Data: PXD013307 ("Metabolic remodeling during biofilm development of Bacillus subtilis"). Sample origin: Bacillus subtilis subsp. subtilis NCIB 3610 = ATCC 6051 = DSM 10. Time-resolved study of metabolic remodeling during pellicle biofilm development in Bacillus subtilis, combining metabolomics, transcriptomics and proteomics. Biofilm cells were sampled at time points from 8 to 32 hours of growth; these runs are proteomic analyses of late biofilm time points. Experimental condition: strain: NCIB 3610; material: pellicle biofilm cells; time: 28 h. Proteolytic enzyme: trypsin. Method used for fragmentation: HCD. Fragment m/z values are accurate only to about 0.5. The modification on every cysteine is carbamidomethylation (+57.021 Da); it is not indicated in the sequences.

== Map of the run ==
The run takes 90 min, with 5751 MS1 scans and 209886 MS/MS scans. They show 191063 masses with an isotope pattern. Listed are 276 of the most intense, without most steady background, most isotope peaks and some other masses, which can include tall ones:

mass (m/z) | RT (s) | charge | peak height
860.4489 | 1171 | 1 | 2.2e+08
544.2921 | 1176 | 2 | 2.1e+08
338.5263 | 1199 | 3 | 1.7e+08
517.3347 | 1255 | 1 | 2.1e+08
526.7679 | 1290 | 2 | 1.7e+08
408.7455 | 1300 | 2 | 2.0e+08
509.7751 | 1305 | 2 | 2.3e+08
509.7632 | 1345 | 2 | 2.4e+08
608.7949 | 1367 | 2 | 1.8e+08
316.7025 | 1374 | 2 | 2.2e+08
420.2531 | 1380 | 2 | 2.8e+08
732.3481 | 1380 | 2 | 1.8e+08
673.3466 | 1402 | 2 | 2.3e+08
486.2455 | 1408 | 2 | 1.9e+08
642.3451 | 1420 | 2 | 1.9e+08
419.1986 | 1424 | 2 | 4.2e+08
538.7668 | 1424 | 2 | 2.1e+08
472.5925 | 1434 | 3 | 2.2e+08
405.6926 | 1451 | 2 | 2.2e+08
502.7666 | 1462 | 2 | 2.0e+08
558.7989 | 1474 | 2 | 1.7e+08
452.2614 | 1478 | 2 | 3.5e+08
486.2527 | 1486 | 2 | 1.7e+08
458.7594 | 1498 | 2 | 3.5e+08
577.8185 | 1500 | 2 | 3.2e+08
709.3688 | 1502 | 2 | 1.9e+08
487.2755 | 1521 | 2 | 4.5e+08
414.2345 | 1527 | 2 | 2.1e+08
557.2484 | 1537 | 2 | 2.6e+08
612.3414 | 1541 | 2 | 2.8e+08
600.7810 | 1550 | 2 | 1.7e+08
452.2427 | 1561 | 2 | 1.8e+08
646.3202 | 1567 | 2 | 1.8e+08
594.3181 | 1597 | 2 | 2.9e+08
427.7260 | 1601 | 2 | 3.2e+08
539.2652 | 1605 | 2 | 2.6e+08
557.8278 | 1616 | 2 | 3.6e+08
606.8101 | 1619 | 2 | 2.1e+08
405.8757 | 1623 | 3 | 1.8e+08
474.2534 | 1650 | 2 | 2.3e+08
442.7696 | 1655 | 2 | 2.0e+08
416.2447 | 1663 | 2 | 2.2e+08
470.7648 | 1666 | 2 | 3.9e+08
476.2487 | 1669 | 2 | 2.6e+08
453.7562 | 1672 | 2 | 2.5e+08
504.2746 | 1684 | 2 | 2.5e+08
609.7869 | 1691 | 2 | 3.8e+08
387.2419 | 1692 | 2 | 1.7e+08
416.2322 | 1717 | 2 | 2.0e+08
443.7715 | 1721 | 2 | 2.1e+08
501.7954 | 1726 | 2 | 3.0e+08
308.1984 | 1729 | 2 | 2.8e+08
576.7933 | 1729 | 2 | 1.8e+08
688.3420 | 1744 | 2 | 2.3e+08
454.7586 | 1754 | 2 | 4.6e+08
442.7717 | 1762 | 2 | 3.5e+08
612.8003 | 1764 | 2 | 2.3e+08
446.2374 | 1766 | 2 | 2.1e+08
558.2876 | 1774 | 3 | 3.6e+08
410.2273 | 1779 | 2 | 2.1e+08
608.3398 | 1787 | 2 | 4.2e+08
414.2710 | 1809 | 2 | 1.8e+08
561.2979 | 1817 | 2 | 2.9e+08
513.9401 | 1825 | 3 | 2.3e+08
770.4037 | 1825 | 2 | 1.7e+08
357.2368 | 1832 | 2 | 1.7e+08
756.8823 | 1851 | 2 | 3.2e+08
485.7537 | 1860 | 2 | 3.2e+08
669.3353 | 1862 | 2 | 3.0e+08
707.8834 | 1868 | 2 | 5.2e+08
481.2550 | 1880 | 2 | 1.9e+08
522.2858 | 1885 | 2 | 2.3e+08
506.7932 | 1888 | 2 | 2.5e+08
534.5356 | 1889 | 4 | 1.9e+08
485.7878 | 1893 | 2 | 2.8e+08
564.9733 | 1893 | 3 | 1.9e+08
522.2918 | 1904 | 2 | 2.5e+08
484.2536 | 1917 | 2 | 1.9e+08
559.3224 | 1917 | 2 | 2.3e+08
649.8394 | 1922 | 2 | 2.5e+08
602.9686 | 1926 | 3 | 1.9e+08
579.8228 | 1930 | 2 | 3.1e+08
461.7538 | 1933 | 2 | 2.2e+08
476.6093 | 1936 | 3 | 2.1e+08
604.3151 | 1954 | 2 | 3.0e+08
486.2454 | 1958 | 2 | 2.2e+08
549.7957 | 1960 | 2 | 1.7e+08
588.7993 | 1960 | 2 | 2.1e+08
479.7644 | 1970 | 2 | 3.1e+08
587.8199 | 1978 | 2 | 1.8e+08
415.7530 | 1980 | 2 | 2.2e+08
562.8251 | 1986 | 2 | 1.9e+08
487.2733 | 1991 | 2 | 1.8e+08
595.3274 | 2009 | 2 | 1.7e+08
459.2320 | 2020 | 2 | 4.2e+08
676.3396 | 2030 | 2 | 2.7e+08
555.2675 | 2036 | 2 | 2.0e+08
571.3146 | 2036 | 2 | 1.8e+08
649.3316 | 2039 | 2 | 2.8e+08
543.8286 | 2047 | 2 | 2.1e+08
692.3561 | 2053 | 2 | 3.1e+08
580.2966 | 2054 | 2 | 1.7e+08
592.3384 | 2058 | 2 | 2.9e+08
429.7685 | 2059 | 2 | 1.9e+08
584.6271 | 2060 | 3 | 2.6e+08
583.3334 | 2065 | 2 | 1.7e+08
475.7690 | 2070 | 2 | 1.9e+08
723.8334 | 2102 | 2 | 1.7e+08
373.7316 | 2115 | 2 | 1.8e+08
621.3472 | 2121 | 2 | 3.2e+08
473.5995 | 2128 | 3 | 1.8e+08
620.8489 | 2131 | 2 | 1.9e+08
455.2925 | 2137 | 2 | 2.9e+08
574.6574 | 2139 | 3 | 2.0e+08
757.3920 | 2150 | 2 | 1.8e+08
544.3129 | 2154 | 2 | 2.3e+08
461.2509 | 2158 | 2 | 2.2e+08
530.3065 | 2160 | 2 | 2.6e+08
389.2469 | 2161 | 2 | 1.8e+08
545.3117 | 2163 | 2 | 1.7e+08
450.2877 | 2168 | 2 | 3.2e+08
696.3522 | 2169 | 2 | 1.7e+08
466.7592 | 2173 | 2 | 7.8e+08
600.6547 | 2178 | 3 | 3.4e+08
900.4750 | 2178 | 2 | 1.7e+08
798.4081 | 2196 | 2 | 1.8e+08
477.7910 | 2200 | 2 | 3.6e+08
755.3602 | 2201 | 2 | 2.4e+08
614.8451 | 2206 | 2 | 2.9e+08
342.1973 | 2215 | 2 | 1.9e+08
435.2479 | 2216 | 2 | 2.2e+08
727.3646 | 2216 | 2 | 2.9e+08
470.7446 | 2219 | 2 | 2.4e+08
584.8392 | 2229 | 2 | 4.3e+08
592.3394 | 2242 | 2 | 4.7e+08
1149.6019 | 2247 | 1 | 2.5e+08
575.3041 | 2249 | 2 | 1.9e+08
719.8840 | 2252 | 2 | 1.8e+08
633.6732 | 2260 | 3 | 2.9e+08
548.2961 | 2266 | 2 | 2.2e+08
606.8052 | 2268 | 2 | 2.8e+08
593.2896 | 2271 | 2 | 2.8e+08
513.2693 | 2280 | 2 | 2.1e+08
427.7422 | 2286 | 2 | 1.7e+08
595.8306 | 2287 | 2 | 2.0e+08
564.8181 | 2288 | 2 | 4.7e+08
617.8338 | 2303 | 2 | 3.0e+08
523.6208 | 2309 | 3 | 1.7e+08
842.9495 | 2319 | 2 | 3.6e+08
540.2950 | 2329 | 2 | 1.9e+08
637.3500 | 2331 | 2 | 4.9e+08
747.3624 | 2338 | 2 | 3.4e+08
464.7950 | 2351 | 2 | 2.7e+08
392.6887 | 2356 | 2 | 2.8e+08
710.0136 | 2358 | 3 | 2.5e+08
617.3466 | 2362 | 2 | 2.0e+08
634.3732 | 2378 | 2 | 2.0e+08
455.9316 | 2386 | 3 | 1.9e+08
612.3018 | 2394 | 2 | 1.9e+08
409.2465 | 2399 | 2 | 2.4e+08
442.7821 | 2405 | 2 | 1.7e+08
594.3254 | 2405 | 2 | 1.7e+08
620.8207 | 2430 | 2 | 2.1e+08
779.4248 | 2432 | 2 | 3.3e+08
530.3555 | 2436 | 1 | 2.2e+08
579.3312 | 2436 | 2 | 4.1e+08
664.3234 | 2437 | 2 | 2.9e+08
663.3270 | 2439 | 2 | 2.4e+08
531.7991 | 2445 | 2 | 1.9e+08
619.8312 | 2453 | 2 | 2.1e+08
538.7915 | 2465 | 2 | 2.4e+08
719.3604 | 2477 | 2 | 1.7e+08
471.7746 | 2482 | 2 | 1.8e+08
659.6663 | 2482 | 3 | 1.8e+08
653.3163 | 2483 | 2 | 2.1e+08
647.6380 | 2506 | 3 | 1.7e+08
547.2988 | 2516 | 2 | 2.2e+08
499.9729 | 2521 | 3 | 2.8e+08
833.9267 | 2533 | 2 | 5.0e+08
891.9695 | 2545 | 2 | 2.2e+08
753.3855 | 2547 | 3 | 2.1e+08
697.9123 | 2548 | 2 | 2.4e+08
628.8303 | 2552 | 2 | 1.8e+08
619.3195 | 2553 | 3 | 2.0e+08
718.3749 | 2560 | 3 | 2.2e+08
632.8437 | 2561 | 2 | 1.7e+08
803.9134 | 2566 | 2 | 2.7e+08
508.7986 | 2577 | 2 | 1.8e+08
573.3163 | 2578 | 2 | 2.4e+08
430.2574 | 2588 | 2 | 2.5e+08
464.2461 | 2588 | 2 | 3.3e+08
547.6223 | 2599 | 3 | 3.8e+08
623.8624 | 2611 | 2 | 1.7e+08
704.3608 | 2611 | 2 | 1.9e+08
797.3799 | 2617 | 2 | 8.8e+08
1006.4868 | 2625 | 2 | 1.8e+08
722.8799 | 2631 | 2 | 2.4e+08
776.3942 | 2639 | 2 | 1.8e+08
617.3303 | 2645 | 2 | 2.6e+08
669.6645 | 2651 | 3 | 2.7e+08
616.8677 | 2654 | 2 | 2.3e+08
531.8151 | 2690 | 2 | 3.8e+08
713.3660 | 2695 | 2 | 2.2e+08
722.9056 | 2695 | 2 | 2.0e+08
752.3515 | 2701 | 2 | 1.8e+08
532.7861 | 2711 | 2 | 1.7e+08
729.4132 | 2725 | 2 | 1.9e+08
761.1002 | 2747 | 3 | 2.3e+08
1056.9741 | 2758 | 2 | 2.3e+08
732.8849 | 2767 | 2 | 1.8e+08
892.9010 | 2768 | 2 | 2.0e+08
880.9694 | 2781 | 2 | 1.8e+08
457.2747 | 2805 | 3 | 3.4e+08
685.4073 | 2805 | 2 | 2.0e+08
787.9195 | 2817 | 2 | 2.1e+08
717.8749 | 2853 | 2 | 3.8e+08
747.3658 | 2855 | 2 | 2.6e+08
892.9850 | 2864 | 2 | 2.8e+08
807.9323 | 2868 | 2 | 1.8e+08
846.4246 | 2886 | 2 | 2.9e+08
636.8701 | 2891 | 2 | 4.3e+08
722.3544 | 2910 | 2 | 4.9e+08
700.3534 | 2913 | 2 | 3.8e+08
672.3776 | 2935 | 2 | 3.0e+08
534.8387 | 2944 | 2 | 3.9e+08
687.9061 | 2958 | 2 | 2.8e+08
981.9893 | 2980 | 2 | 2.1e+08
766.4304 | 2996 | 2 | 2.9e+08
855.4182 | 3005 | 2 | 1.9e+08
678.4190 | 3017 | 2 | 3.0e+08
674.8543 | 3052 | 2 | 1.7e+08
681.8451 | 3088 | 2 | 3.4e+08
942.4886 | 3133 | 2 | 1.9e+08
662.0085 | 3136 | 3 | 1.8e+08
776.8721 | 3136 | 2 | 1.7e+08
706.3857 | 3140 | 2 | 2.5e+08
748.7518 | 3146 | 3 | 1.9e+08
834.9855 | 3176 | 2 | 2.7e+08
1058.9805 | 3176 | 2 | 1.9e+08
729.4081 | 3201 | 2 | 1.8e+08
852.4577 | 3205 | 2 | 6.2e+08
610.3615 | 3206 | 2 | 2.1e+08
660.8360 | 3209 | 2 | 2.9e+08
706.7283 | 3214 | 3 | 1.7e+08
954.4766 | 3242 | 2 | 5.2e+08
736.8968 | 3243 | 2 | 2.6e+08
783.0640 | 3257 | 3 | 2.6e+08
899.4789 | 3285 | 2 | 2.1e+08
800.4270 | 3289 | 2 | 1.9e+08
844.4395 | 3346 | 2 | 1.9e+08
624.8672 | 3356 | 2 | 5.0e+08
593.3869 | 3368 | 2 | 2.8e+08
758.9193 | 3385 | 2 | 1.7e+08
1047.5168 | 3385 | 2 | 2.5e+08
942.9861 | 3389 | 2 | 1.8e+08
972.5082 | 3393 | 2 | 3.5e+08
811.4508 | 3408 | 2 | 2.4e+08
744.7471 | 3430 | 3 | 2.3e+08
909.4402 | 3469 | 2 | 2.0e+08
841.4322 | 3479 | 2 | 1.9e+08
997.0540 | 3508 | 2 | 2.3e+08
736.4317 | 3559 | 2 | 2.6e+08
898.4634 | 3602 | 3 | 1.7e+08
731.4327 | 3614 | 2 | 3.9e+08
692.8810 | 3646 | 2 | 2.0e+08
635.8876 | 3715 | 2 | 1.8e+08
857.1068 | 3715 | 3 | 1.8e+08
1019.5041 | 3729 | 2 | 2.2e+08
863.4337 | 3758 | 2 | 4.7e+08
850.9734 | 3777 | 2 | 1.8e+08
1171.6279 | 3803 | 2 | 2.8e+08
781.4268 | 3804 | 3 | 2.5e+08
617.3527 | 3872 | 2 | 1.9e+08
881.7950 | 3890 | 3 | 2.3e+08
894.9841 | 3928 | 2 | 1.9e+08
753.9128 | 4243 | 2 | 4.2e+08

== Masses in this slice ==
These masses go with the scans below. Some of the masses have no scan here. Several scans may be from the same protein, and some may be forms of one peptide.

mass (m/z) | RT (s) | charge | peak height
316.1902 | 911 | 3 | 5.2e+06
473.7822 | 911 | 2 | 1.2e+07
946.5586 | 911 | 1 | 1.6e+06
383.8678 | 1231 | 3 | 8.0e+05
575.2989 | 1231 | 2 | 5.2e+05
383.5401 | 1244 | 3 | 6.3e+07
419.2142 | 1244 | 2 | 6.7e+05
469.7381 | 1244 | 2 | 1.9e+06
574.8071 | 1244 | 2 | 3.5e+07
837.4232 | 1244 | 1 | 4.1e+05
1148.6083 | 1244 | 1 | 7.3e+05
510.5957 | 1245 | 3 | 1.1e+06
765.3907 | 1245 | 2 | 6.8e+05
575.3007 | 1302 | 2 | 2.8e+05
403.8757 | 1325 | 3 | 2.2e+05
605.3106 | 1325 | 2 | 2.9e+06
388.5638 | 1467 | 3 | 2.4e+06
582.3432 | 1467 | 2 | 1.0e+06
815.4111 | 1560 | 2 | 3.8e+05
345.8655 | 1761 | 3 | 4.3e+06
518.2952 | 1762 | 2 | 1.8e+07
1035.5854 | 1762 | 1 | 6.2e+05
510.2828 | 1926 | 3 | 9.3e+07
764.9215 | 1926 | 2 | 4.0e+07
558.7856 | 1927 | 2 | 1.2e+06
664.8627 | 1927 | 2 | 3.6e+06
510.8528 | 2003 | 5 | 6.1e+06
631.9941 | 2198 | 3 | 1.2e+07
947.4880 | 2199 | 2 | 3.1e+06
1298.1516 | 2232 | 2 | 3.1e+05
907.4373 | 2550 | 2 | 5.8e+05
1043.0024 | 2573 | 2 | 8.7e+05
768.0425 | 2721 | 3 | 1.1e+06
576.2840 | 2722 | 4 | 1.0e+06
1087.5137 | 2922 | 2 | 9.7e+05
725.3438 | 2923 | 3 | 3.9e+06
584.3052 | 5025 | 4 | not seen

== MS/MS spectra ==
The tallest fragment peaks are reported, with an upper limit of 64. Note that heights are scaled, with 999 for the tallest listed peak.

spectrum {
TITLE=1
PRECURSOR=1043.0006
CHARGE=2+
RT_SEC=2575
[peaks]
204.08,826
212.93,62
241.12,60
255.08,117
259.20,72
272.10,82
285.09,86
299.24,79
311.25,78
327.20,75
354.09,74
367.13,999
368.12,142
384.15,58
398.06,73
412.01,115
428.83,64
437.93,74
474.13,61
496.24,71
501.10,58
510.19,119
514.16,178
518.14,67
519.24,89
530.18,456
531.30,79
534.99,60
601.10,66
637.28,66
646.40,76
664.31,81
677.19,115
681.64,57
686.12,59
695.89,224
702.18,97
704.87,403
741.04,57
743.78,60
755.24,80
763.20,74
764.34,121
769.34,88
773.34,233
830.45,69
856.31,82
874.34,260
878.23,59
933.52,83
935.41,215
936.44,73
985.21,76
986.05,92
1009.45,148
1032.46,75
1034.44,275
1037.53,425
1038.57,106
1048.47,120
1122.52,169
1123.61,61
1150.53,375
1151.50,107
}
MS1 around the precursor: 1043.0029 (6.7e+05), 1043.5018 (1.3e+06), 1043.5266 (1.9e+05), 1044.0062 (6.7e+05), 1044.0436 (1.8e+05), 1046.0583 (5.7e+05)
Fragment assignments: 204.08 -> y2 +GK, 367.13 -> y3 +Y, 530.18 -> y4 +Y, 677.19 -> y5 +F, 764.34 -> y6 +S, 878.23 -> y7 +N, 935.41 -> y8 +G, 1048.47 -> y9 +L, 272.10 -> b2 +DR, 514.16 -> b4 +LE, 601.10 -> b5 +S, 702.18 -> b6 +T, 773.34 -> b7 +A, 874.34 -> b8 +T, 1037.53 -> b9 +Y, 519.24 -> b9++, 1150.53 -> b10 +L, 704.87 -> b13++ +GNS, 255.08 -> b2-NH3, 496.24 -> b4-H2O, 755.24 -> b7-H2O, 856.31 -> b8-H2O, 1009.45 -> a9, 1122.52 -> a10, 531.30 -> y4 isotope, 936.44 -> y8 isotope, 1038.57 -> b9 isotope, 1151.50 -> b10 isotope
Top hit: DRLESTATYLGNSFYYGK
Match confidence: 99%

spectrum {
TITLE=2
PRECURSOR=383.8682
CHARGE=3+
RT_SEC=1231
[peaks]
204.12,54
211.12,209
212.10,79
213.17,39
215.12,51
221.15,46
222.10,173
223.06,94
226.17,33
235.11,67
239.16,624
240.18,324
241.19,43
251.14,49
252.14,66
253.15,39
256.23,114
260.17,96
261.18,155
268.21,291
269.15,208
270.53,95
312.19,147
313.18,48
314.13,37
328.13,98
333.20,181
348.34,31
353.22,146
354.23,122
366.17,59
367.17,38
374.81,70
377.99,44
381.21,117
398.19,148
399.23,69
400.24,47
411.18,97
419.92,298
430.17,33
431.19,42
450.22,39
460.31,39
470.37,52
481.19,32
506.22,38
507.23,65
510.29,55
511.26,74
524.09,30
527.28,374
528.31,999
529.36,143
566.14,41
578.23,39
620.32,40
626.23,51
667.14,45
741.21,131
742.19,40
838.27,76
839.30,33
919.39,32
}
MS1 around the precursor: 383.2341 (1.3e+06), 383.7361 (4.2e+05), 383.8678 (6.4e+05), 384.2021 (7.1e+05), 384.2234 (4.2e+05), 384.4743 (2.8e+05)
Fragment assignments: 261.18 -> y2 +NK, 398.19 -> y3 +H, 511.26 -> y4 +I, 256.23 -> y4++, 626.23 -> y5 +D, 741.21 -> y6 +N(+0.98), 419.92 -> y7++ +P, 470.37 -> y8++ +T, 211.12 -> b2 +PL, 312.19 -> b3 +T, 506.22 -> b5-H2O, 507.23 -> b5-NH3, 381.21 -> y3-NH3 or a4, 411.18 -> y7-NH3++ or y7-H2O++, 742.19 -> y6 isotope
Top hit: PLTPN(+0.98)DIHNK
Match confidence: 98%

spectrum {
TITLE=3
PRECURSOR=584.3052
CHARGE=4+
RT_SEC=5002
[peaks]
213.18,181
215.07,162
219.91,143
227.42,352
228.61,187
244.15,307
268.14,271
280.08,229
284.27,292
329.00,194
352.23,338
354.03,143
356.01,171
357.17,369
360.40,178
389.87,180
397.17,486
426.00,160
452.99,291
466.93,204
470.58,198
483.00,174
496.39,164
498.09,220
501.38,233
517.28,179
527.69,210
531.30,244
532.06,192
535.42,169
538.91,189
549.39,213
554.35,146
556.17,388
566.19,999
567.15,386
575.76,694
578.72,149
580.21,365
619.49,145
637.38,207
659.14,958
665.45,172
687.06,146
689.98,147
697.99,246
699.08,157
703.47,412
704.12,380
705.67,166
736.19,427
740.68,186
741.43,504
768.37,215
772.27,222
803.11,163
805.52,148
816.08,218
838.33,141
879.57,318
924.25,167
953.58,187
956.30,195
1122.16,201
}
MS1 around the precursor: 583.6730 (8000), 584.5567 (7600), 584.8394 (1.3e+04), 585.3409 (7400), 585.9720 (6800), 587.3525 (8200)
Fragment assignments: 703.47 -> y6, 352.23 -> y6++, 659.14 -> y13++, 816.08 -> y17++, 704.12 -> b6, 924.25 -> b19++, 549.39 -> b11-H2O++, 580.21 -> precursor-H2O++++
Top hit: MDVINMSLGGPSGSTALKSVVDR
Match confidence: 70%

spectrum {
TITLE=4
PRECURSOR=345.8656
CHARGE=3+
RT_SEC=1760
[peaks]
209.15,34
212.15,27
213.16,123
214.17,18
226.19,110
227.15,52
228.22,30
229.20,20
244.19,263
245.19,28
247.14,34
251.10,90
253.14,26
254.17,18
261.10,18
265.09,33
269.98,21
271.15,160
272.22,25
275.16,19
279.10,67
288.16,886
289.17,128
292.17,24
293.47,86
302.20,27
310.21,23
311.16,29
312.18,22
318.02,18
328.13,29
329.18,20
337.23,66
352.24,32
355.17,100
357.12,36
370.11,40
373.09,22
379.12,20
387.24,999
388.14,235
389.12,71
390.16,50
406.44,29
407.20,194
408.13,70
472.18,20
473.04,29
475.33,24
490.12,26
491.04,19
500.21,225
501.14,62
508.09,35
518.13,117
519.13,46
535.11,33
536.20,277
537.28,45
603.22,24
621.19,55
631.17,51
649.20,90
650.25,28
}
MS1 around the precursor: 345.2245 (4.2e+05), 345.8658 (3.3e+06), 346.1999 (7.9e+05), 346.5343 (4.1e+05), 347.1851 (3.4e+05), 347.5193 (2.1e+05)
Fragment assignments: 288.16 -> y2 +LR, 387.24 -> y3 +V, 500.21 -> y4 +I, 251.10 -> y4++, 244.19 -> b2 +KD, 407.20 -> b3 +Y, 536.20 -> b4 +E, 649.20 -> b5 +I, 271.15 -> y2-NH3, 388.14 -> y3 isotope, 408.13 -> b3 isotope, 501.14 -> y4 isotope, 537.28 -> b4 isotope, 650.25 -> b5 isotope
Top hit: KDYEIVLR
Match confidence: 98%

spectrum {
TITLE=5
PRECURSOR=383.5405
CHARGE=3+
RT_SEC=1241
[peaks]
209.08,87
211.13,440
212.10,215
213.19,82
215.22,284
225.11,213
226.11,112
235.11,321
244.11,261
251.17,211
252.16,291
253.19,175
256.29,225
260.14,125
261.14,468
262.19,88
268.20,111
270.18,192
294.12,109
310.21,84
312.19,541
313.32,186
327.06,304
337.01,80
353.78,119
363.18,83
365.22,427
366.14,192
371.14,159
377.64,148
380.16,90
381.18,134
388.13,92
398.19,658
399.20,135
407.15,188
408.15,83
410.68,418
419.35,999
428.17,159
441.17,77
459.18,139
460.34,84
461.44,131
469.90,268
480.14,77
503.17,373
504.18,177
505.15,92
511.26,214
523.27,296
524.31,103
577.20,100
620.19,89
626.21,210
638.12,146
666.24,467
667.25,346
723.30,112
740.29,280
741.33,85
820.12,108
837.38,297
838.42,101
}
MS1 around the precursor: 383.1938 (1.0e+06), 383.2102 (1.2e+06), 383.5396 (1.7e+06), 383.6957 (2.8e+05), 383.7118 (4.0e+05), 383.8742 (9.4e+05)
Compared with scan 2, the neutral mass is about 0.98 Da lighter. Shared peaks include scan 2's b2, b3, y2, y3, y4, y4++, y5 and y8++.
Fragment assignments: 261.14 -> y2 +NK, 398.19 -> y3 +H, 511.26 -> y4 +I, 256.29 -> y4++, 626.21 -> y5 +D, 740.29 -> y6 +N, 371.14 -> y6++, 837.38 -> y7 +P, 419.35 -> y7++, 469.90 -> y8++ +T, 211.13 -> b2 +PL, 312.19 -> b3 +T, 523.27 -> b5 +PN, 244.11 -> y2-NH3, 380.16 -> y3-H2O, 294.12 -> b3-H2O, 381.18 -> y3-NH3 or a4, 399.20 -> y3 isotope, 524.31 -> b5 isotope, 741.33 -> y6 isotope, 838.42 -> y7 isotope
Top hit: PLTPNDIHNK
Match confidence: 99%

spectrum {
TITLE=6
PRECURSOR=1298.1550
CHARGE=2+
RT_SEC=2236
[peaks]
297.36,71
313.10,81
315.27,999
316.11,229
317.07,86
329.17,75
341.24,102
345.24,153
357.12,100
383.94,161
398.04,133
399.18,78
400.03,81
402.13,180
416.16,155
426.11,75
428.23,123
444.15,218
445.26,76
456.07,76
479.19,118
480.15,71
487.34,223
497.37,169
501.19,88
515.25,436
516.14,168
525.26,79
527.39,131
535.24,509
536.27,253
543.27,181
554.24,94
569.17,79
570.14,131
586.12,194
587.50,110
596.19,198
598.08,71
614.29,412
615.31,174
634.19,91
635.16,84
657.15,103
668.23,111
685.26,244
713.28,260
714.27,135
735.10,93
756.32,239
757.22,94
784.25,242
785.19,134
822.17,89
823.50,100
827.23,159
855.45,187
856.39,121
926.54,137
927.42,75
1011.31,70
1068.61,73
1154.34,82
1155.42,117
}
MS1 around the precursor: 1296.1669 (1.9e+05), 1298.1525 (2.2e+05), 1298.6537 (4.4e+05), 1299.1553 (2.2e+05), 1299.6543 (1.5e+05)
Fragment assignments: 315.27 -> y3 +PAK, 535.24 -> y5 +GY, 634.19 -> y6 +V, 345.24 -> b4, 402.13 -> b5 +G, 515.25 -> b6 +I, 614.29 -> b7 +V, 713.28 -> b8 +V, 855.45 -> b10 +AA, 926.54 -> b11 +A, 487.34 -> a6, 516.14 -> b6 isotope, 615.31 -> b7 isotope, 714.27 -> b8 isotope, 856.39 -> b10 isotope, 927.42 -> b11 isotope
Top hit: AVSSGIVVAAAAGNEGSSGSTSTVGYPAK
Match confidence: 99%

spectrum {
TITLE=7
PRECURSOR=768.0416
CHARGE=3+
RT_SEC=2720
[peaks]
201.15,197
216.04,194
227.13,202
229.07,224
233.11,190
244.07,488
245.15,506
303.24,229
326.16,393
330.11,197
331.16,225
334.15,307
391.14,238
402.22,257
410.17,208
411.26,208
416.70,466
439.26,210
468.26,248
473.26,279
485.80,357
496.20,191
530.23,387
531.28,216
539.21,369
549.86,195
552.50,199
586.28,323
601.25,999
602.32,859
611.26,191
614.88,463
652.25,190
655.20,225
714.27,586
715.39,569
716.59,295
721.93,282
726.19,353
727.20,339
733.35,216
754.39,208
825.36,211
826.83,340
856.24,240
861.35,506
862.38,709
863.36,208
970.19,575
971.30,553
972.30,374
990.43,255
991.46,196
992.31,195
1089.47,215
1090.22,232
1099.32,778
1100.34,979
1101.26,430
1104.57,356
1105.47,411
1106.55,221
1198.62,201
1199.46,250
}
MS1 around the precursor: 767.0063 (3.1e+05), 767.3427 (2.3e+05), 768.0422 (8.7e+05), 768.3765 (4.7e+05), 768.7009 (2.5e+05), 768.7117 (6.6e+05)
Fragment assignments: 303.24 -> y2 +RK, 402.22 -> y3 +V, 530.23 -> y4 +Q, 601.25 -> y5 +A, 714.27 -> y6 +L, 861.35 -> y7 +F, 990.43 -> y8 +E, 1104.57 -> y9 +N, 391.14 -> b3 +SFR, 611.26 -> b5 +GY, 726.19 -> b6 +D, 970.19 -> b8 +ED, 485.80 -> b8++, 1099.32 -> b9 +E, 991.46 -> y8 isotope
Top hit: SFRGYDEDEVNEFLAQVRK
Match confidence: 99%

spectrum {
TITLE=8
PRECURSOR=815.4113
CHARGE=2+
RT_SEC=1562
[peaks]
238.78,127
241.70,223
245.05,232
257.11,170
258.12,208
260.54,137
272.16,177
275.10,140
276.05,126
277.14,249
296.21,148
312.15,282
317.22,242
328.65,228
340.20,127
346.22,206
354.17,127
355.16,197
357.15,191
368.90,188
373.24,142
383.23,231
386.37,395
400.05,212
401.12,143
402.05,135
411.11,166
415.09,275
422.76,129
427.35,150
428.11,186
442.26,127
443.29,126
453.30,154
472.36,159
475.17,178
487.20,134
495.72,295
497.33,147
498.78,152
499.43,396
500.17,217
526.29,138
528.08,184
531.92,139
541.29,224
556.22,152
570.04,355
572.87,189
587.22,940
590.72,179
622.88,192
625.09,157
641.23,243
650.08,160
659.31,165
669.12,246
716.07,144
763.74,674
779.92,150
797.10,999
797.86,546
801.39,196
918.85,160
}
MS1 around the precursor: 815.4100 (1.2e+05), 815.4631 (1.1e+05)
Fragment assignments: none made
Top hit: unassigned

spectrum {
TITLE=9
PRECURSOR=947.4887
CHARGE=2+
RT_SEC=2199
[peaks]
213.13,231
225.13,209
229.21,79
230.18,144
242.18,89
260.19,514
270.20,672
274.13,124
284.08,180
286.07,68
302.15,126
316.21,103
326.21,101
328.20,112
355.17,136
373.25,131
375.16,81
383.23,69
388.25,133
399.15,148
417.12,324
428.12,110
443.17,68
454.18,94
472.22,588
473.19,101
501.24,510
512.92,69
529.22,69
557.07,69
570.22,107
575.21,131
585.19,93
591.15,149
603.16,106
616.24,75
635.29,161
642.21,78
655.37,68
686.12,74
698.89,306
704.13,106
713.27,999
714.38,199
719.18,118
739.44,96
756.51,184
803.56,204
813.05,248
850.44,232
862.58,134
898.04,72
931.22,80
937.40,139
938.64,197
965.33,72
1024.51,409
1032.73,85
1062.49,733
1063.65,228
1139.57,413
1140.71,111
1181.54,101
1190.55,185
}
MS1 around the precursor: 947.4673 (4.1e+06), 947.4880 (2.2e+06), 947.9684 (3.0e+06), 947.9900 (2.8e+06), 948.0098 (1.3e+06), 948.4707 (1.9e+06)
Fragment assignments: 274.13 -> y2 +VR, 388.25 -> y3 +N, 501.24 -> y4 +L, 616.24 -> y5 +D, 713.27 -> y6 +P, 850.44 -> y7 +H, 937.40 -> y8 +S, 1024.51 -> y9 +S, 512.92 -> y9++, 1139.57 -> y10 +D, 570.22 -> y10++, 655.37 -> y12++ +GI, 698.89 -> y13++ +S, 756.51 -> y14++ +D, 813.05 -> y15++ +I, 862.58 -> y16++ +V, 898.04 -> y17++ +A, 270.20 -> b3 +VAV, 383.23 -> b4 +I, 585.19 -> b6 +DS, 642.21 -> b7 +G, 1181.54 -> b12, 242.18 -> a3, 355.17 -> a4, 938.64 -> precursor-H2O++, 714.38 -> y6 isotope, 1140.71 -> y10 isotope
Top hit: VAVIDSGIDSSHPDLNVR
Match confidence: 99%

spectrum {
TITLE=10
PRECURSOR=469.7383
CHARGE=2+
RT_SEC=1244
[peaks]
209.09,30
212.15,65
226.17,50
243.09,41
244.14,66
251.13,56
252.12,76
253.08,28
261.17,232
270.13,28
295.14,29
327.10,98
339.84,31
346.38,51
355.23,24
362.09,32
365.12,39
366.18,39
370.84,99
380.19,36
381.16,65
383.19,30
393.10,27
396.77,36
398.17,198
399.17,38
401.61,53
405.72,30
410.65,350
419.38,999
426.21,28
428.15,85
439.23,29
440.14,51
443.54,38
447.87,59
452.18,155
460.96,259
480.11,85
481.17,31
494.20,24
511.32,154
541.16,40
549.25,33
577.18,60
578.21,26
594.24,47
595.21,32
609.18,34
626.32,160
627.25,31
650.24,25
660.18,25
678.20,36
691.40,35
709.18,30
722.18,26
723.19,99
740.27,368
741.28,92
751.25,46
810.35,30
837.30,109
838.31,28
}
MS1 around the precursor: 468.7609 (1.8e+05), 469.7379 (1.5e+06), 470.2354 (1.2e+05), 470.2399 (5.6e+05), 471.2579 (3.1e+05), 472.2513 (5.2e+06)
Against scan 5, this peptide measures about 210.14 Da lighter. The two peak together, so the shorter may have broken off the longer in the ion source. Recurring here: scan 5's y2, y3, y4, y5, y6, y6++, y7 and y7++.
Fragment assignments: 261.17 -> y2 +NK, 398.17 -> y3 +H, 511.32 -> y4 +I, 626.32 -> y5 +D, 740.27 -> y6 +N, 370.84 -> y6++, 837.30 -> y7 +P, 419.38 -> y7++, 428.15 -> b4, 541.16 -> b5 +I, 243.09 -> y2-H2O, 244.14 -> y2-NH3, 380.19 -> y3-H2O, 381.16 -> y3-NH3, 295.14 -> b3-H2O, 460.96 -> precursor-H2O++, 399.17 -> y3 isotope, 627.25 -> y5 isotope, 741.28 -> y6 isotope, 838.31 -> y7 isotope
Top hit: TPNDIHNK
Match confidence: 99%

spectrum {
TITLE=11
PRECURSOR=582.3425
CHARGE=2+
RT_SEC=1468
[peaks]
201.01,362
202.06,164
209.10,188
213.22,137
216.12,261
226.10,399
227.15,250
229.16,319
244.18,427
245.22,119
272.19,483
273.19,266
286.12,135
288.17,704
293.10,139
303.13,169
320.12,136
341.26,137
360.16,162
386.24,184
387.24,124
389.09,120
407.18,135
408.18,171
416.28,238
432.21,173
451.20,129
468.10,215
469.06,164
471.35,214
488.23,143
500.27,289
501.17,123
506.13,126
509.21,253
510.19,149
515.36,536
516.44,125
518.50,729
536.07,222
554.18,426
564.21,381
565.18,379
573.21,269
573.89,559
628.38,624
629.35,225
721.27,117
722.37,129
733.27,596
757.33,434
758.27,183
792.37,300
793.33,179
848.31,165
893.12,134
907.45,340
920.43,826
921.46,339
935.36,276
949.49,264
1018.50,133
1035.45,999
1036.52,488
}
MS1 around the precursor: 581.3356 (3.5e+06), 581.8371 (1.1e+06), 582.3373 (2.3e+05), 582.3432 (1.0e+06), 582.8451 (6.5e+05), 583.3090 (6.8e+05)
Relative to scan 4, this peptide measures about 128.10 Da heavier. Recurring here: scan 4's b2, b3 and b4. Shifted by that mass: scan 4's y2 to 416.28 (y3 here), y3 to 515.36 (y4 here), y4 to 628.38 (y5 here).
Fragment assignments: 303.13 -> y2 +RK, 416.28 -> y3 +L, 515.36 -> y4 +V, 628.38 -> y5 +I, 757.33 -> y6 +E, 920.43 -> y7 +Y, 1035.45 -> y8 +D, 518.50 -> y8++, 244.18 -> b2 +KD, 407.18 -> b3 +Y, 536.07 -> b4 +E, 286.12 -> y2-NH3, 1018.50 -> y8-NH3, 226.10 -> b2-H2O, 389.09 -> b3-H2O, 216.12 -> a2, 573.21 -> precursor-H2O++, 516.44 -> y4 isotope, 629.35 -> y5 isotope, 758.27 -> y6 isotope, 921.46 -> y7 isotope, 1036.52 -> y8 isotope
Top hit: KDYEIVLRK
Match confidence: 99%

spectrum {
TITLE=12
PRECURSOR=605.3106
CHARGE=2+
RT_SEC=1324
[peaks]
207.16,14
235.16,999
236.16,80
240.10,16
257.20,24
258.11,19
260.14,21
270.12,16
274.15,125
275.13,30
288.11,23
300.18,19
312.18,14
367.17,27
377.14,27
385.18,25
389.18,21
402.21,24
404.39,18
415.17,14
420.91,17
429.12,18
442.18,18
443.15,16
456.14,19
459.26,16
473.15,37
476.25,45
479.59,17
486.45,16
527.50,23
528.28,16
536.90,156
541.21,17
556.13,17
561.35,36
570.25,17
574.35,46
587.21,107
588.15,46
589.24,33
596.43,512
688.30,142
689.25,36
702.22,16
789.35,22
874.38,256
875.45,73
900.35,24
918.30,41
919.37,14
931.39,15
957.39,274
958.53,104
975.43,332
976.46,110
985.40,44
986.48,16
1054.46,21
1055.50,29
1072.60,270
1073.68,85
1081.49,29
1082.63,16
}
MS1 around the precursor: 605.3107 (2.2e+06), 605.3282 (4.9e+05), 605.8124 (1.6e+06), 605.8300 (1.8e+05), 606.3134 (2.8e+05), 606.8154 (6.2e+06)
Fragment assignments: 274.15 -> y2 +VR, 402.21 -> y3 +Q, 473.15 -> y4 +A, 587.21 -> y5 +N, 688.30 -> y6 +T, 874.38 -> y7 +W, 975.43 -> y8 +T, 1072.60 -> y9 +P, 536.90 -> y9++, 235.16 -> b2 +HP, 257.20 -> y2-NH3, 385.18 -> y3-NH3, 957.39 -> y8-H2O, 1054.46 -> y9-H2O, 1055.50 -> y9-NH3, 918.30 -> b8-H2O, 596.43 -> precursor-H2O++, 588.15 -> y5 isotope, 689.25 -> y6 isotope, 875.45 -> y7 isotope, 958.53 -> y8-H2O isotope, 976.46 -> y8 isotope, 1073.68 -> y9 isotope
Top hit: HPTWTNAQVR
Match confidence: 99%

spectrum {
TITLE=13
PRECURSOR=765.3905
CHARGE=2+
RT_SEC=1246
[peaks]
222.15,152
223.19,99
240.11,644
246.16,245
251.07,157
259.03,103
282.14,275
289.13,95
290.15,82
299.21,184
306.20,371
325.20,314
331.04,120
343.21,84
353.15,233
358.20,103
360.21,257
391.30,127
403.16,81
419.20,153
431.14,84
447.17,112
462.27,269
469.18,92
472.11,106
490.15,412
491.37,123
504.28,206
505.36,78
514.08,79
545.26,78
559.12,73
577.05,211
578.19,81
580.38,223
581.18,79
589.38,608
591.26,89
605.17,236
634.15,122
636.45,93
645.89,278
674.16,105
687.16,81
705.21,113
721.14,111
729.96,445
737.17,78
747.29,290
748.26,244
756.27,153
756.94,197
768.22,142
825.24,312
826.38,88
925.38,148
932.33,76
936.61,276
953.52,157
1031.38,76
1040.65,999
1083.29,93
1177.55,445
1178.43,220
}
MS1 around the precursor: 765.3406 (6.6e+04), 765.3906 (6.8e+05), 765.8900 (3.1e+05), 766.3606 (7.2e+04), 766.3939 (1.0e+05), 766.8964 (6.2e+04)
Fragment assignments: 246.16 -> y2 +VK, 360.21 -> y3 +N, 447.17 -> y4 +S, 504.28 -> y5 +G, 605.17 -> y6 +T, 768.22 -> y7 +Y, 825.24 -> y8 +G, 953.52 -> y9 +Q, 1040.65 -> y10 +S, 1177.55 -> y11 +H, 589.38 -> y11++, 645.89 -> y12++ +L, 729.96 -> y14++ +PA, 240.11 -> b3 +APA, 353.15 -> b4 +L, 490.15 -> b5 +H, 705.21 -> b7 +SQ, 925.38 -> b9 +GY, 343.21 -> y3-NH3, 222.15 -> b3-H2O, 325.20 -> a4, 462.27 -> a5, 756.27 -> precursor-H2O++, 505.36 -> y5 isotope, 826.38 -> y8 isotope, 1178.43 -> y11 isotope
Top hit: APALHSQGYTGSNVK
Match confidence: 99%

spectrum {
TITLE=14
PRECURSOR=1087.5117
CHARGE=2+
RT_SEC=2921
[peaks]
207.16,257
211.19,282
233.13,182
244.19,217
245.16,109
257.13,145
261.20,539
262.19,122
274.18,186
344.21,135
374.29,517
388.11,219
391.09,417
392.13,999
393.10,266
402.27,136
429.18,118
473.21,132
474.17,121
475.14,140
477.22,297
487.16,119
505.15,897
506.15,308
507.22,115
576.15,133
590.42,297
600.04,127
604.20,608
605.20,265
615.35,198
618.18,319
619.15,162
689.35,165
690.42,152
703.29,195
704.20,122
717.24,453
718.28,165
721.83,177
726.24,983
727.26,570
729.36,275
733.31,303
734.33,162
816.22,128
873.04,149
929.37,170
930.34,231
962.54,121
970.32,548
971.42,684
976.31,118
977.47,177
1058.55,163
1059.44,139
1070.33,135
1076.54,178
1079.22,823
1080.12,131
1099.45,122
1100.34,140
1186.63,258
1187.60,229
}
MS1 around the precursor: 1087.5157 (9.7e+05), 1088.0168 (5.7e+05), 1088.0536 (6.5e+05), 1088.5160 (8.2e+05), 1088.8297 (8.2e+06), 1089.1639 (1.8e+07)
Compared with scan 7, the neutral mass is about 128.09 Da lighter. Shared peaks include that scan's b3, b6, b8 and b9. Shifted by that mass: scan 7's y3 to 274.18 (y2 here), y4 to 402.27 (y3 here), y5 to 473.21 (y4 here), y7 to 733.31 (y6 here), y9 to 976.31 (y8 here).
Fragment assignments: 274.18 -> y2 +VR, 402.27 -> y3 +Q, 473.21 -> y4 +A, 733.31 -> y6 +FL, 976.31 -> y8 +NE, 391.09 -> b3 +SFR, 726.24 -> b6 +GYD, 970.32 -> b8 +ED, 1099.45 -> b9 +E, 257.13 -> y2-NH3, 1058.55 -> y9-NH3, 1186.63 -> y10-H2O, 207.16 -> a2, 727.26 -> b6 isotope, 734.33 -> y6 isotope, 1059.44 -> y9-NH3 isotope, 1187.60 -> y10-H2O isotope
Top hit: SFRGYDEDEVNEFLAQVR
Match confidence: 99%

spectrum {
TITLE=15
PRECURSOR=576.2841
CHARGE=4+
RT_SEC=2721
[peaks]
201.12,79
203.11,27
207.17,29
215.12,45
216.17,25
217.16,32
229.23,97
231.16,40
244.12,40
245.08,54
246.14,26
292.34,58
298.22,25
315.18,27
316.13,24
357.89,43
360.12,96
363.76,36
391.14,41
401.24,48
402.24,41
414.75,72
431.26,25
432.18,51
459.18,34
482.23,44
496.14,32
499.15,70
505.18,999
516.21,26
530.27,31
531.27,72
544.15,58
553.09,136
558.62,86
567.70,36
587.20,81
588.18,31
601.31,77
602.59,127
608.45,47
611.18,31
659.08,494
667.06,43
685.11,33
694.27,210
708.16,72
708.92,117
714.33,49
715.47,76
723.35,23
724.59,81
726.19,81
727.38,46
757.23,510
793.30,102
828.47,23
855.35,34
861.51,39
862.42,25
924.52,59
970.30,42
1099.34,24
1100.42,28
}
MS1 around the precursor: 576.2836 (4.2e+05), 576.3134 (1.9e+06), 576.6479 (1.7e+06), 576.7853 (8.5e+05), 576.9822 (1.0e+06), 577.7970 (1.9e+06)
Same neutral mass as scan 7, in a different charge state and at about the same time. Recurring here: that scan's b3, b5, b6, b8, y4, y5, y6 and y7.
Fragment assignments: 530.27 -> y4, 601.31 -> y5 +A, 714.33 -> y6 +L, 861.51 -> y7 +F, 553.09 -> y9++ +NE, 602.59 -> y10++ +V, 667.06 -> y11++ +E, 724.59 -> y12++ +D, 391.14 -> b3 +SFR, 611.18 -> b5 +GY, 726.19 -> b6 +D, 855.35 -> b7 +E, 970.30 -> b8 +D, 558.62 -> y14-H2O+++, 217.16 -> b2-H2O, 207.17 -> a2, 727.38 -> b6 isotope, 862.42 -> y7 isotope
Top hit: SFRGYDEDEVNEFLAQVRK
Match confidence: 99%

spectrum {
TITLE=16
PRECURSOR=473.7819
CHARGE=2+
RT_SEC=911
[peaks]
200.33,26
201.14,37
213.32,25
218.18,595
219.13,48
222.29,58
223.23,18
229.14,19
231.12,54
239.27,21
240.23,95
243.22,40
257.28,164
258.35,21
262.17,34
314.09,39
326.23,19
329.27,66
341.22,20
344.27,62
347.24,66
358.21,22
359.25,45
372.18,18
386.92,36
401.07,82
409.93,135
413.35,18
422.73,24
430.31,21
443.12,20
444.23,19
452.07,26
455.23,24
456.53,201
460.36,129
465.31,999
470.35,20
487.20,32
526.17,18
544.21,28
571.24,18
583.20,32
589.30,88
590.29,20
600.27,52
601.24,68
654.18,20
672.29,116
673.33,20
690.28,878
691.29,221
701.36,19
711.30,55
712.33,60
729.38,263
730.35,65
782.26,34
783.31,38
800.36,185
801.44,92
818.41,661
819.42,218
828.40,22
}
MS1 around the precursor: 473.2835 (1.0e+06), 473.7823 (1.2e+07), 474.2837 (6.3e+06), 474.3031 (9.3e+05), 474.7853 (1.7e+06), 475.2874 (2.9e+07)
Fragment assignments: 218.18 -> y2 +AK, 347.24 -> y3 +E, 460.36 -> y4 +L, 589.30 -> y5 +E, 690.28 -> y6 +T, 818.41 -> y7 +K, 409.93 -> y7++, 257.28 -> b2 +KK, 358.21 -> b3 +T, 487.20 -> b4 +E, 600.27 -> b5 +L, 729.38 -> b6 +E, 800.36 -> b7 +A, 201.14 -> y2-NH3, 672.29 -> y6-H2O, 239.27 -> b2-H2O, 240.23 -> b2-NH3, 341.22 -> b3-NH3, 711.30 -> b6-H2O, 712.33 -> b6-NH3, 783.31 -> b7-NH3, 590.29 -> y5 isotope, 691.29 -> y6 isotope, 730.35 -> b6 isotope, 801.44 -> b7 isotope, 819.42 -> y7 isotope
Top hit: KKTELEAK
Match confidence: 99%

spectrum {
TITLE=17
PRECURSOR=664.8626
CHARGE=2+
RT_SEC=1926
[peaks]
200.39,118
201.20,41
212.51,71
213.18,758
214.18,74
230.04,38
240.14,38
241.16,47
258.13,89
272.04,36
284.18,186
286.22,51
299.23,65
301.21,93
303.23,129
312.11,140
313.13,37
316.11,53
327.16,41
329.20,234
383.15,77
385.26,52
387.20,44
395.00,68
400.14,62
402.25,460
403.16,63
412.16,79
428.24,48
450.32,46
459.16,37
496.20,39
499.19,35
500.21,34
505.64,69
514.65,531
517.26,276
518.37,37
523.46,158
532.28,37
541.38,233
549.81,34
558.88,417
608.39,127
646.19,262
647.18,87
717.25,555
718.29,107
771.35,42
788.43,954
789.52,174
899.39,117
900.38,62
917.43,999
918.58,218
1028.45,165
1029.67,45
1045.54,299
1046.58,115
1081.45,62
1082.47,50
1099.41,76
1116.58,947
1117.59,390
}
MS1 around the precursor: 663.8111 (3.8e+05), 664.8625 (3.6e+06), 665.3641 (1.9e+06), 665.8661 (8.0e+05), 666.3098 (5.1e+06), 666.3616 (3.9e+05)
Fragment assignments: 303.23 -> y2 +KR, 402.25 -> y3 +V, 517.26 -> y4 +D, 717.25 -> y6 +AE, 788.43 -> y7 +A, 917.43 -> y8 +E, 1045.54 -> y9 +Q, 523.46 -> y9++, 1116.58 -> y10 +A, 558.88 -> y10++, 608.39 -> y11++ +V, 213.18 -> b2 +LV, 284.18 -> b3 +A, 412.16 -> b4 +Q, 541.38 -> b5 +E, 286.22 -> y2-NH3, 385.26 -> y3-NH3, 771.35 -> y7-NH3, 1028.45 -> y9-NH3, 899.39 -> a9 or y8-H2O, 403.16 -> y3 isotope, 518.37 -> y4 isotope, 718.29 -> y6 isotope, 789.52 -> y7 isotope, 918.58 -> y8 isotope, 1046.58 -> y9 isotope, 1117.59 -> y10 isotope
Top hit: LVAQEAAEDVKR
Match confidence: 99%

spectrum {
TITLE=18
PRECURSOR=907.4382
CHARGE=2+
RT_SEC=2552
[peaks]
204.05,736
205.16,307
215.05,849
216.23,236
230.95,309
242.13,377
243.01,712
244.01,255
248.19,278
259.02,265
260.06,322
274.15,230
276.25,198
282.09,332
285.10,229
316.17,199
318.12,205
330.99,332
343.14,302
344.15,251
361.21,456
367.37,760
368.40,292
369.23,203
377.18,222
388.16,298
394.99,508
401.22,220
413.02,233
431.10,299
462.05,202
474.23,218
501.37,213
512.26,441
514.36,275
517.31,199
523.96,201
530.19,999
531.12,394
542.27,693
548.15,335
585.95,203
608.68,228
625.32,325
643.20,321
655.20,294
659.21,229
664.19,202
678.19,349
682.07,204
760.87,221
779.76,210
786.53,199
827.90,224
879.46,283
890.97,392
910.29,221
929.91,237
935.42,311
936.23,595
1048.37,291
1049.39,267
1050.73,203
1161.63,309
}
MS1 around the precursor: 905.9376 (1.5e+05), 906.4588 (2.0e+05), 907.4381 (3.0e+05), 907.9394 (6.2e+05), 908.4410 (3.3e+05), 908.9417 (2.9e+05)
Relative to scan 1, the neutral mass is about 271.12 Da lighter. The peaks in common include scan 1's y2, y3, y4, y8 and y9. Moved by the same mass: that scan's b4 to 243.01 (b2 here), b6 to 431.10 (b4 here), b10 to 879.46 (b8 here).
Fragment assignments: 204.05 -> y2 +GK, 367.37 -> y3 +Y, 530.19 -> y4 +Y, 935.42 -> y8, 1048.37 -> y9 +L, 786.53 -> y14++, 243.01 -> b2 +LE, 431.10 -> b4 +ST, 879.46 -> b8, 936.23 -> b9 +G, 512.26 -> y4-H2O, 659.21 -> y5-H2O, 413.02 -> b4-H2O, 215.05 -> a2, 474.23 -> a5, 531.12 -> y4 isotope
Top hit: LESTATYLGNSFYYGK
Match confidence: 99%

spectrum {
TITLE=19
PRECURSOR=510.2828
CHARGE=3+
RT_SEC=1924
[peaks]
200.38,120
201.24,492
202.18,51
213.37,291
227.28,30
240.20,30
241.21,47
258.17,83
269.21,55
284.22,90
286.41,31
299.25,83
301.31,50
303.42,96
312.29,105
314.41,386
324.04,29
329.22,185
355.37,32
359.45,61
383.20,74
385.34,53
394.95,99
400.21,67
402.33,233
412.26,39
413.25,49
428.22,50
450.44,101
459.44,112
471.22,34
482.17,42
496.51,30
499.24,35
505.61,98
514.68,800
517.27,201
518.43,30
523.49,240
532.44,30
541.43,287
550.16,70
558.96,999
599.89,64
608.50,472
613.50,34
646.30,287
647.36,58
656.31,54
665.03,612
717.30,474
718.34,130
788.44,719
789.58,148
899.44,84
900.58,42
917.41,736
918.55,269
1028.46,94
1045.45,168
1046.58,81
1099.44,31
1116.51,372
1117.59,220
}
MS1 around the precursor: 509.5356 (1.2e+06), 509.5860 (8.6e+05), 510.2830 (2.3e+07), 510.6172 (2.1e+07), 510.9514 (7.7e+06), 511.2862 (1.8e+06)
Relative to scan 17, the neutral mass is about 200.12 Da heavier. The two peak together, so the shorter may have broken off the longer in the ion source. Shared peaks include scan 17's y6, y7, y8, y9, y9++, y10, y10++ and y11++. Moved by the same mass: that scan's b2 to 413.25 (b4 here).
Fragment assignments: 402.33 -> y3 +VKR, 517.27 -> y4 +D, 646.30 -> y5 +E, 717.30 -> y6 +A, 788.44 -> y7 +A, 394.95 -> y7++, 917.41 -> y8 +E, 459.44 -> y8++, 1045.45 -> y9 +Q, 523.49 -> y9++, 1116.51 -> y10 +A, 558.96 -> y10++, 608.50 -> y11++ +V, 665.03 -> y12++ +L, 413.25 -> b4, 499.24 -> y4-H2O, 899.44 -> y8-H2O, 450.44 -> y8-H2O++, 1028.46 -> y9-NH3, 518.43 -> y4 isotope, 647.36 -> y5 isotope, 718.34 -> y6 isotope, 789.58 -> y7 isotope, 900.58 -> y8-H2O isotope, 918.55 -> y8 isotope, 1046.58 -> y9 isotope, 1117.59 -> y10 isotope
Top hit: SILVAQEAAEDVKR
Match confidence: 99%

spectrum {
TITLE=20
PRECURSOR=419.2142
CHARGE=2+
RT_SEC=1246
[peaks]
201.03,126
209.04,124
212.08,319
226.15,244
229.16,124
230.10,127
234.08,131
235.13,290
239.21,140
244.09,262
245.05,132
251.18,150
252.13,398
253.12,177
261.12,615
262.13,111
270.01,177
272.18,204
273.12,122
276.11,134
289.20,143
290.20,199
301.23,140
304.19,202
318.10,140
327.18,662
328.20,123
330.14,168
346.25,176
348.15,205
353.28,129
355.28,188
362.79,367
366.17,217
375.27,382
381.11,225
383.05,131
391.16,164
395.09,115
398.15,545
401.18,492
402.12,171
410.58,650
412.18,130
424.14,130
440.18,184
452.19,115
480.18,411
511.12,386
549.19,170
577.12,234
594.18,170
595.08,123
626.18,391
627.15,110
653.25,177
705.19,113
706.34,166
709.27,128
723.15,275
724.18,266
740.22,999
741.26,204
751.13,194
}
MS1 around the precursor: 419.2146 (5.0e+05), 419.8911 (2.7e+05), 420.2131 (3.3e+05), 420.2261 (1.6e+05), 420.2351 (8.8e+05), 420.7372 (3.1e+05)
Compared with scan 10, this peptide measures about 101.05 Da lighter. The two peak together, so the shorter may have broken off the longer in the ion source. The peaks in common include scan 10's y2, y3, y4, y5 and y6. Moved by the same mass: that scan's b4 to 327.18 (b3 here), b5 to 440.18 (b4 here).
Fragment assignments: 261.12 -> y2 +NK, 398.15 -> y3 +H, 511.12 -> y4 +I, 626.18 -> y5 +D, 740.22 -> y6 +N, 212.08 -> b2 +PN, 327.18 -> b3 +D, 440.18 -> b4 +I, 577.12 -> b5 +H, 627.15 -> y5 isotope, 741.26 -> y6 isotope
Top hit: PNDIHNK
Match confidence: 99%

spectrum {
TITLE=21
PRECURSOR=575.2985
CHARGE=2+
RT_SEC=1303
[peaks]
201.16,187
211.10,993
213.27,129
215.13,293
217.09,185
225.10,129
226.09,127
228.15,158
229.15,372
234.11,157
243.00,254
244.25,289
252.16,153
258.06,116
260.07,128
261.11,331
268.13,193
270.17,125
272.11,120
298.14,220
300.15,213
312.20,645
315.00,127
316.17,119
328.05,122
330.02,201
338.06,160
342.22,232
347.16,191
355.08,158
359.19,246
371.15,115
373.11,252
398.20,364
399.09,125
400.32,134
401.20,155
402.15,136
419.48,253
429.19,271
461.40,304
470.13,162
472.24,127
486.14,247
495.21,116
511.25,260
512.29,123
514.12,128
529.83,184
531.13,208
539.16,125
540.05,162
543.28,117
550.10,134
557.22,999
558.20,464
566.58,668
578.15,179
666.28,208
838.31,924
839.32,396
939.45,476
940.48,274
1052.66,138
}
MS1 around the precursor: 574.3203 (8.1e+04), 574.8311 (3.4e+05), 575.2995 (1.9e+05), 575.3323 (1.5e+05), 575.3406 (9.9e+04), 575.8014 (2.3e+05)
Fragment assignments: 261.11 -> y2 +NK, 398.20 -> y3 +H, 511.25 -> y4 +I, 371.15 -> y6++ +N(+0.98)D, 838.31 -> y7 +P, 939.45 -> y8 +T, 211.10 -> b2 +PL, 312.20 -> b3 +T, 566.58 -> precursor-H2O++, 399.09 -> y3 isotope, 839.32 -> y7 isotope, 940.48 -> y8 isotope
Top hit: PLTPN(+0.98)DIHNK
Match confidence: 40%
Not ruled out: PLTPNDIHN(+0.98)K, probability 30%
Too few site-determining ions to place the modification firmly.

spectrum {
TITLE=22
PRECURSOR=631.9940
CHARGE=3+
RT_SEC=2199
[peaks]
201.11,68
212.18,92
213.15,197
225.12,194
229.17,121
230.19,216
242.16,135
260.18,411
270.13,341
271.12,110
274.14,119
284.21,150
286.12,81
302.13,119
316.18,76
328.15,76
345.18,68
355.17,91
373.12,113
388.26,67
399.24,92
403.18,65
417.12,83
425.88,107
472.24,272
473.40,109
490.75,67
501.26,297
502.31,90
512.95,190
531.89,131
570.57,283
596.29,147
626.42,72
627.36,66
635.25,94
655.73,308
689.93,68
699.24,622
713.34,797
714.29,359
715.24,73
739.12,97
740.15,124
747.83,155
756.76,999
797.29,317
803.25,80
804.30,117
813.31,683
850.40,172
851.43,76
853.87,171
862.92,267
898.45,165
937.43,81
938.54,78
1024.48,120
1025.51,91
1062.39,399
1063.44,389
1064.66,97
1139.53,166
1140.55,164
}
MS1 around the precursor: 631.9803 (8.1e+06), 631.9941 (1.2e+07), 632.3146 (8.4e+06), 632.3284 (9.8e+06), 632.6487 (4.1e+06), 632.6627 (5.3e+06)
Same neutral mass as scan 9, in a different charge state and at about the same time. Recurring here: that scan's y10, y10++, y12++, y13++, y14++, y15++, y16++ and y17++.
Fragment assignments: 274.14 -> y2 +VR, 388.26 -> y3 +N, 501.26 -> y4 +L, 713.34 -> y6 +PD, 850.40 -> y7 +H, 425.88 -> y7++, 937.43 -> y8 +S, 1024.48 -> y9 +S, 512.95 -> y9++, 1139.53 -> y10 +D, 570.57 -> y10++, 655.73 -> y12++ +GI, 699.24 -> y13++ +S, 756.76 -> y14++ +D, 813.31 -> y15++ +I, 862.92 -> y16++ +V, 898.45 -> y17++ +A, 270.13 -> b3 +VAV, 689.93 -> y13-H2O++, 242.16 -> a3, 502.31 -> y4 isotope, 714.29 -> y6 isotope, 1025.51 -> y9 isotope
Top hit: VAVIDSGIDSSHPDLNVR
Match confidence: 99%

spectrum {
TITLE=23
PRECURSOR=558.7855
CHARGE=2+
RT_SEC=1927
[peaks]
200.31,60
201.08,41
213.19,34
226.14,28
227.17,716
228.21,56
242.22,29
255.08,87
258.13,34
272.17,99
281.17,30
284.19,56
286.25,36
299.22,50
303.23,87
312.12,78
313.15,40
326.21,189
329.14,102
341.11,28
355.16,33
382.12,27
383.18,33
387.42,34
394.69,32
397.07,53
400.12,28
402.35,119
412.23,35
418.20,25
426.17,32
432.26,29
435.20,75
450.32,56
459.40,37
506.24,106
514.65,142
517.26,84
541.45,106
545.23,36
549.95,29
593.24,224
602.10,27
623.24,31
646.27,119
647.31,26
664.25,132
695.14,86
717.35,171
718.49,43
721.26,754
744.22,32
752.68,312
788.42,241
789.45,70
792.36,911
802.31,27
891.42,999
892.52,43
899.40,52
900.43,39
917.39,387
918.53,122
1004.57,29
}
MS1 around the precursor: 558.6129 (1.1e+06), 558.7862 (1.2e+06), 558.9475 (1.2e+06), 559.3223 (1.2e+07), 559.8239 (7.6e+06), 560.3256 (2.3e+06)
Relative to scan 17, the neutral mass is about 212.15 Da lighter. The two peak together, so the shorter may have broken off the longer in the ion source. The peaks in common include that scan's y2, y3, y4, y6, y7 and y8. Shifted by that mass: that scan's b5 to 329.14 (b3 here).
Fragment assignments: 303.23 -> y2 +KR, 402.35 -> y3 +V, 517.26 -> y4 +D, 646.27 -> y5 +E, 717.35 -> y6 +A, 788.42 -> y7 +A, 394.69 -> y7++, 917.39 -> y8 +E, 329.14 -> b3 +AQE, 400.12 -> b4 +A, 286.25 -> y2-NH3, 899.40 -> y8-H2O, 312.12 -> b3-NH3, 382.12 -> b4-H2O, 383.18 -> b4-NH3, 647.31 -> y5 isotope, 718.49 -> y6 isotope, 789.45 -> y7 isotope, 918.53 -> y8 isotope
Top hit: AQEAAEDVKR
Match confidence: 99%

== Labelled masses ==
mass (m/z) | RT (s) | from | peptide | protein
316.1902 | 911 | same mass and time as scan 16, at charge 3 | KKTELEAK | divIVA
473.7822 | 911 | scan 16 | KKTELEAK | divIVA
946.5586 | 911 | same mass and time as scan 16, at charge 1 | KKTELEAK | divIVA
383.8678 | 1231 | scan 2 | PLTPN(+0.98)DIHNK | divIVA
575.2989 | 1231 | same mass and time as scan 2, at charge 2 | PLTPN(+0.98)DIHNK | divIVA
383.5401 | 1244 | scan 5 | PLTPNDIHNK | divIVA
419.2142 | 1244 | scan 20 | PNDIHNK | divIVA
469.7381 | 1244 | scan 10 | TPNDIHNK | divIVA
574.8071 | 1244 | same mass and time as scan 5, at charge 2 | PLTPNDIHNK | divIVA
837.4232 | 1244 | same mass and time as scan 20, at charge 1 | PNDIHNK | divIVA
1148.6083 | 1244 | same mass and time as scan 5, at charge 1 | PLTPNDIHNK | divIVA
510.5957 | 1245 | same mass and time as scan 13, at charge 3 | APALHSQGYTGSNVK | aprE
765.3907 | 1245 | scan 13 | APALHSQGYTGSNVK | aprE
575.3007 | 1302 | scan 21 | PLTPN(+0.98)DIHNK (only a guess) | divIVA, if the peptide is right
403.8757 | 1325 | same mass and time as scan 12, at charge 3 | HPTWTNAQVR | aprE
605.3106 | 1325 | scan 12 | HPTWTNAQVR | aprE
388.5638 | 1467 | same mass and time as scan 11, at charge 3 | KDYEIVLRK | divIVA
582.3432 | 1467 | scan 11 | KDYEIVLRK | divIVA
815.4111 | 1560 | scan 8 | unassigned | -
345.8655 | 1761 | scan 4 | KDYEIVLR | divIVA
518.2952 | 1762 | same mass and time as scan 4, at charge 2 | KDYEIVLR | divIVA
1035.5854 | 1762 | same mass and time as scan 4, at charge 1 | KDYEIVLR | divIVA
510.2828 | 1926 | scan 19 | SILVAQEAAEDVKR | divIVA
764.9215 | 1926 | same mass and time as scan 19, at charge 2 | SILVAQEAAEDVKR | divIVA
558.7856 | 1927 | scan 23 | AQEAAEDVKR | divIVA
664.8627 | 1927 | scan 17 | LVAQEAAEDVKR | divIVA
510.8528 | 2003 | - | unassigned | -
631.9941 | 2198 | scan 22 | VAVIDSGIDSSHPDLNVR | aprE
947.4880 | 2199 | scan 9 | VAVIDSGIDSSHPDLNVR | aprE
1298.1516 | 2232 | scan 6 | AVSSGIVVAAAAGNEGSSGSTSTVGYPAK | aprE
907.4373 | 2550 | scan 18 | LESTATYLGNSFYYGK | aprE
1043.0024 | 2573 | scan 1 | DRLESTATYLGNSFYYGK | aprE
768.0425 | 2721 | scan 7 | SFRGYDEDEVNEFLAQVRK | divIVA
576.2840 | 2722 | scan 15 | SFRGYDEDEVNEFLAQVRK | divIVA
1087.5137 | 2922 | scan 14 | SFRGYDEDEVNEFLAQVR | divIVA
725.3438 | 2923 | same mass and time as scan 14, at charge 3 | SFRGYDEDEVNEFLAQVR | divIVA
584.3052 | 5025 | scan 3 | MDVINMSLGGPSGSTALKSVVDR (uncertain) | a variant or close relative of aprE, if the peptide is right

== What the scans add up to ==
- Scans 1, 6, 9, 12, 13, 18 and 22: 6 peptides of Subtilisin E (aprE, P04189). These scans cover residues 119-151, 248-276 and 344-371 of its 381 residues. Scan 3 may belong here too.
- Scans 2, 4, 5, 7, 10, 11, 14, 15, 16, 17, 19, 20 and 23: 11 peptides of Septum site-determining protein DivIVA (divIVA, P71021). These scans cover residues 2-11, 16-49 and 70-83 of its 164 residues. Scan 21 may belong here too.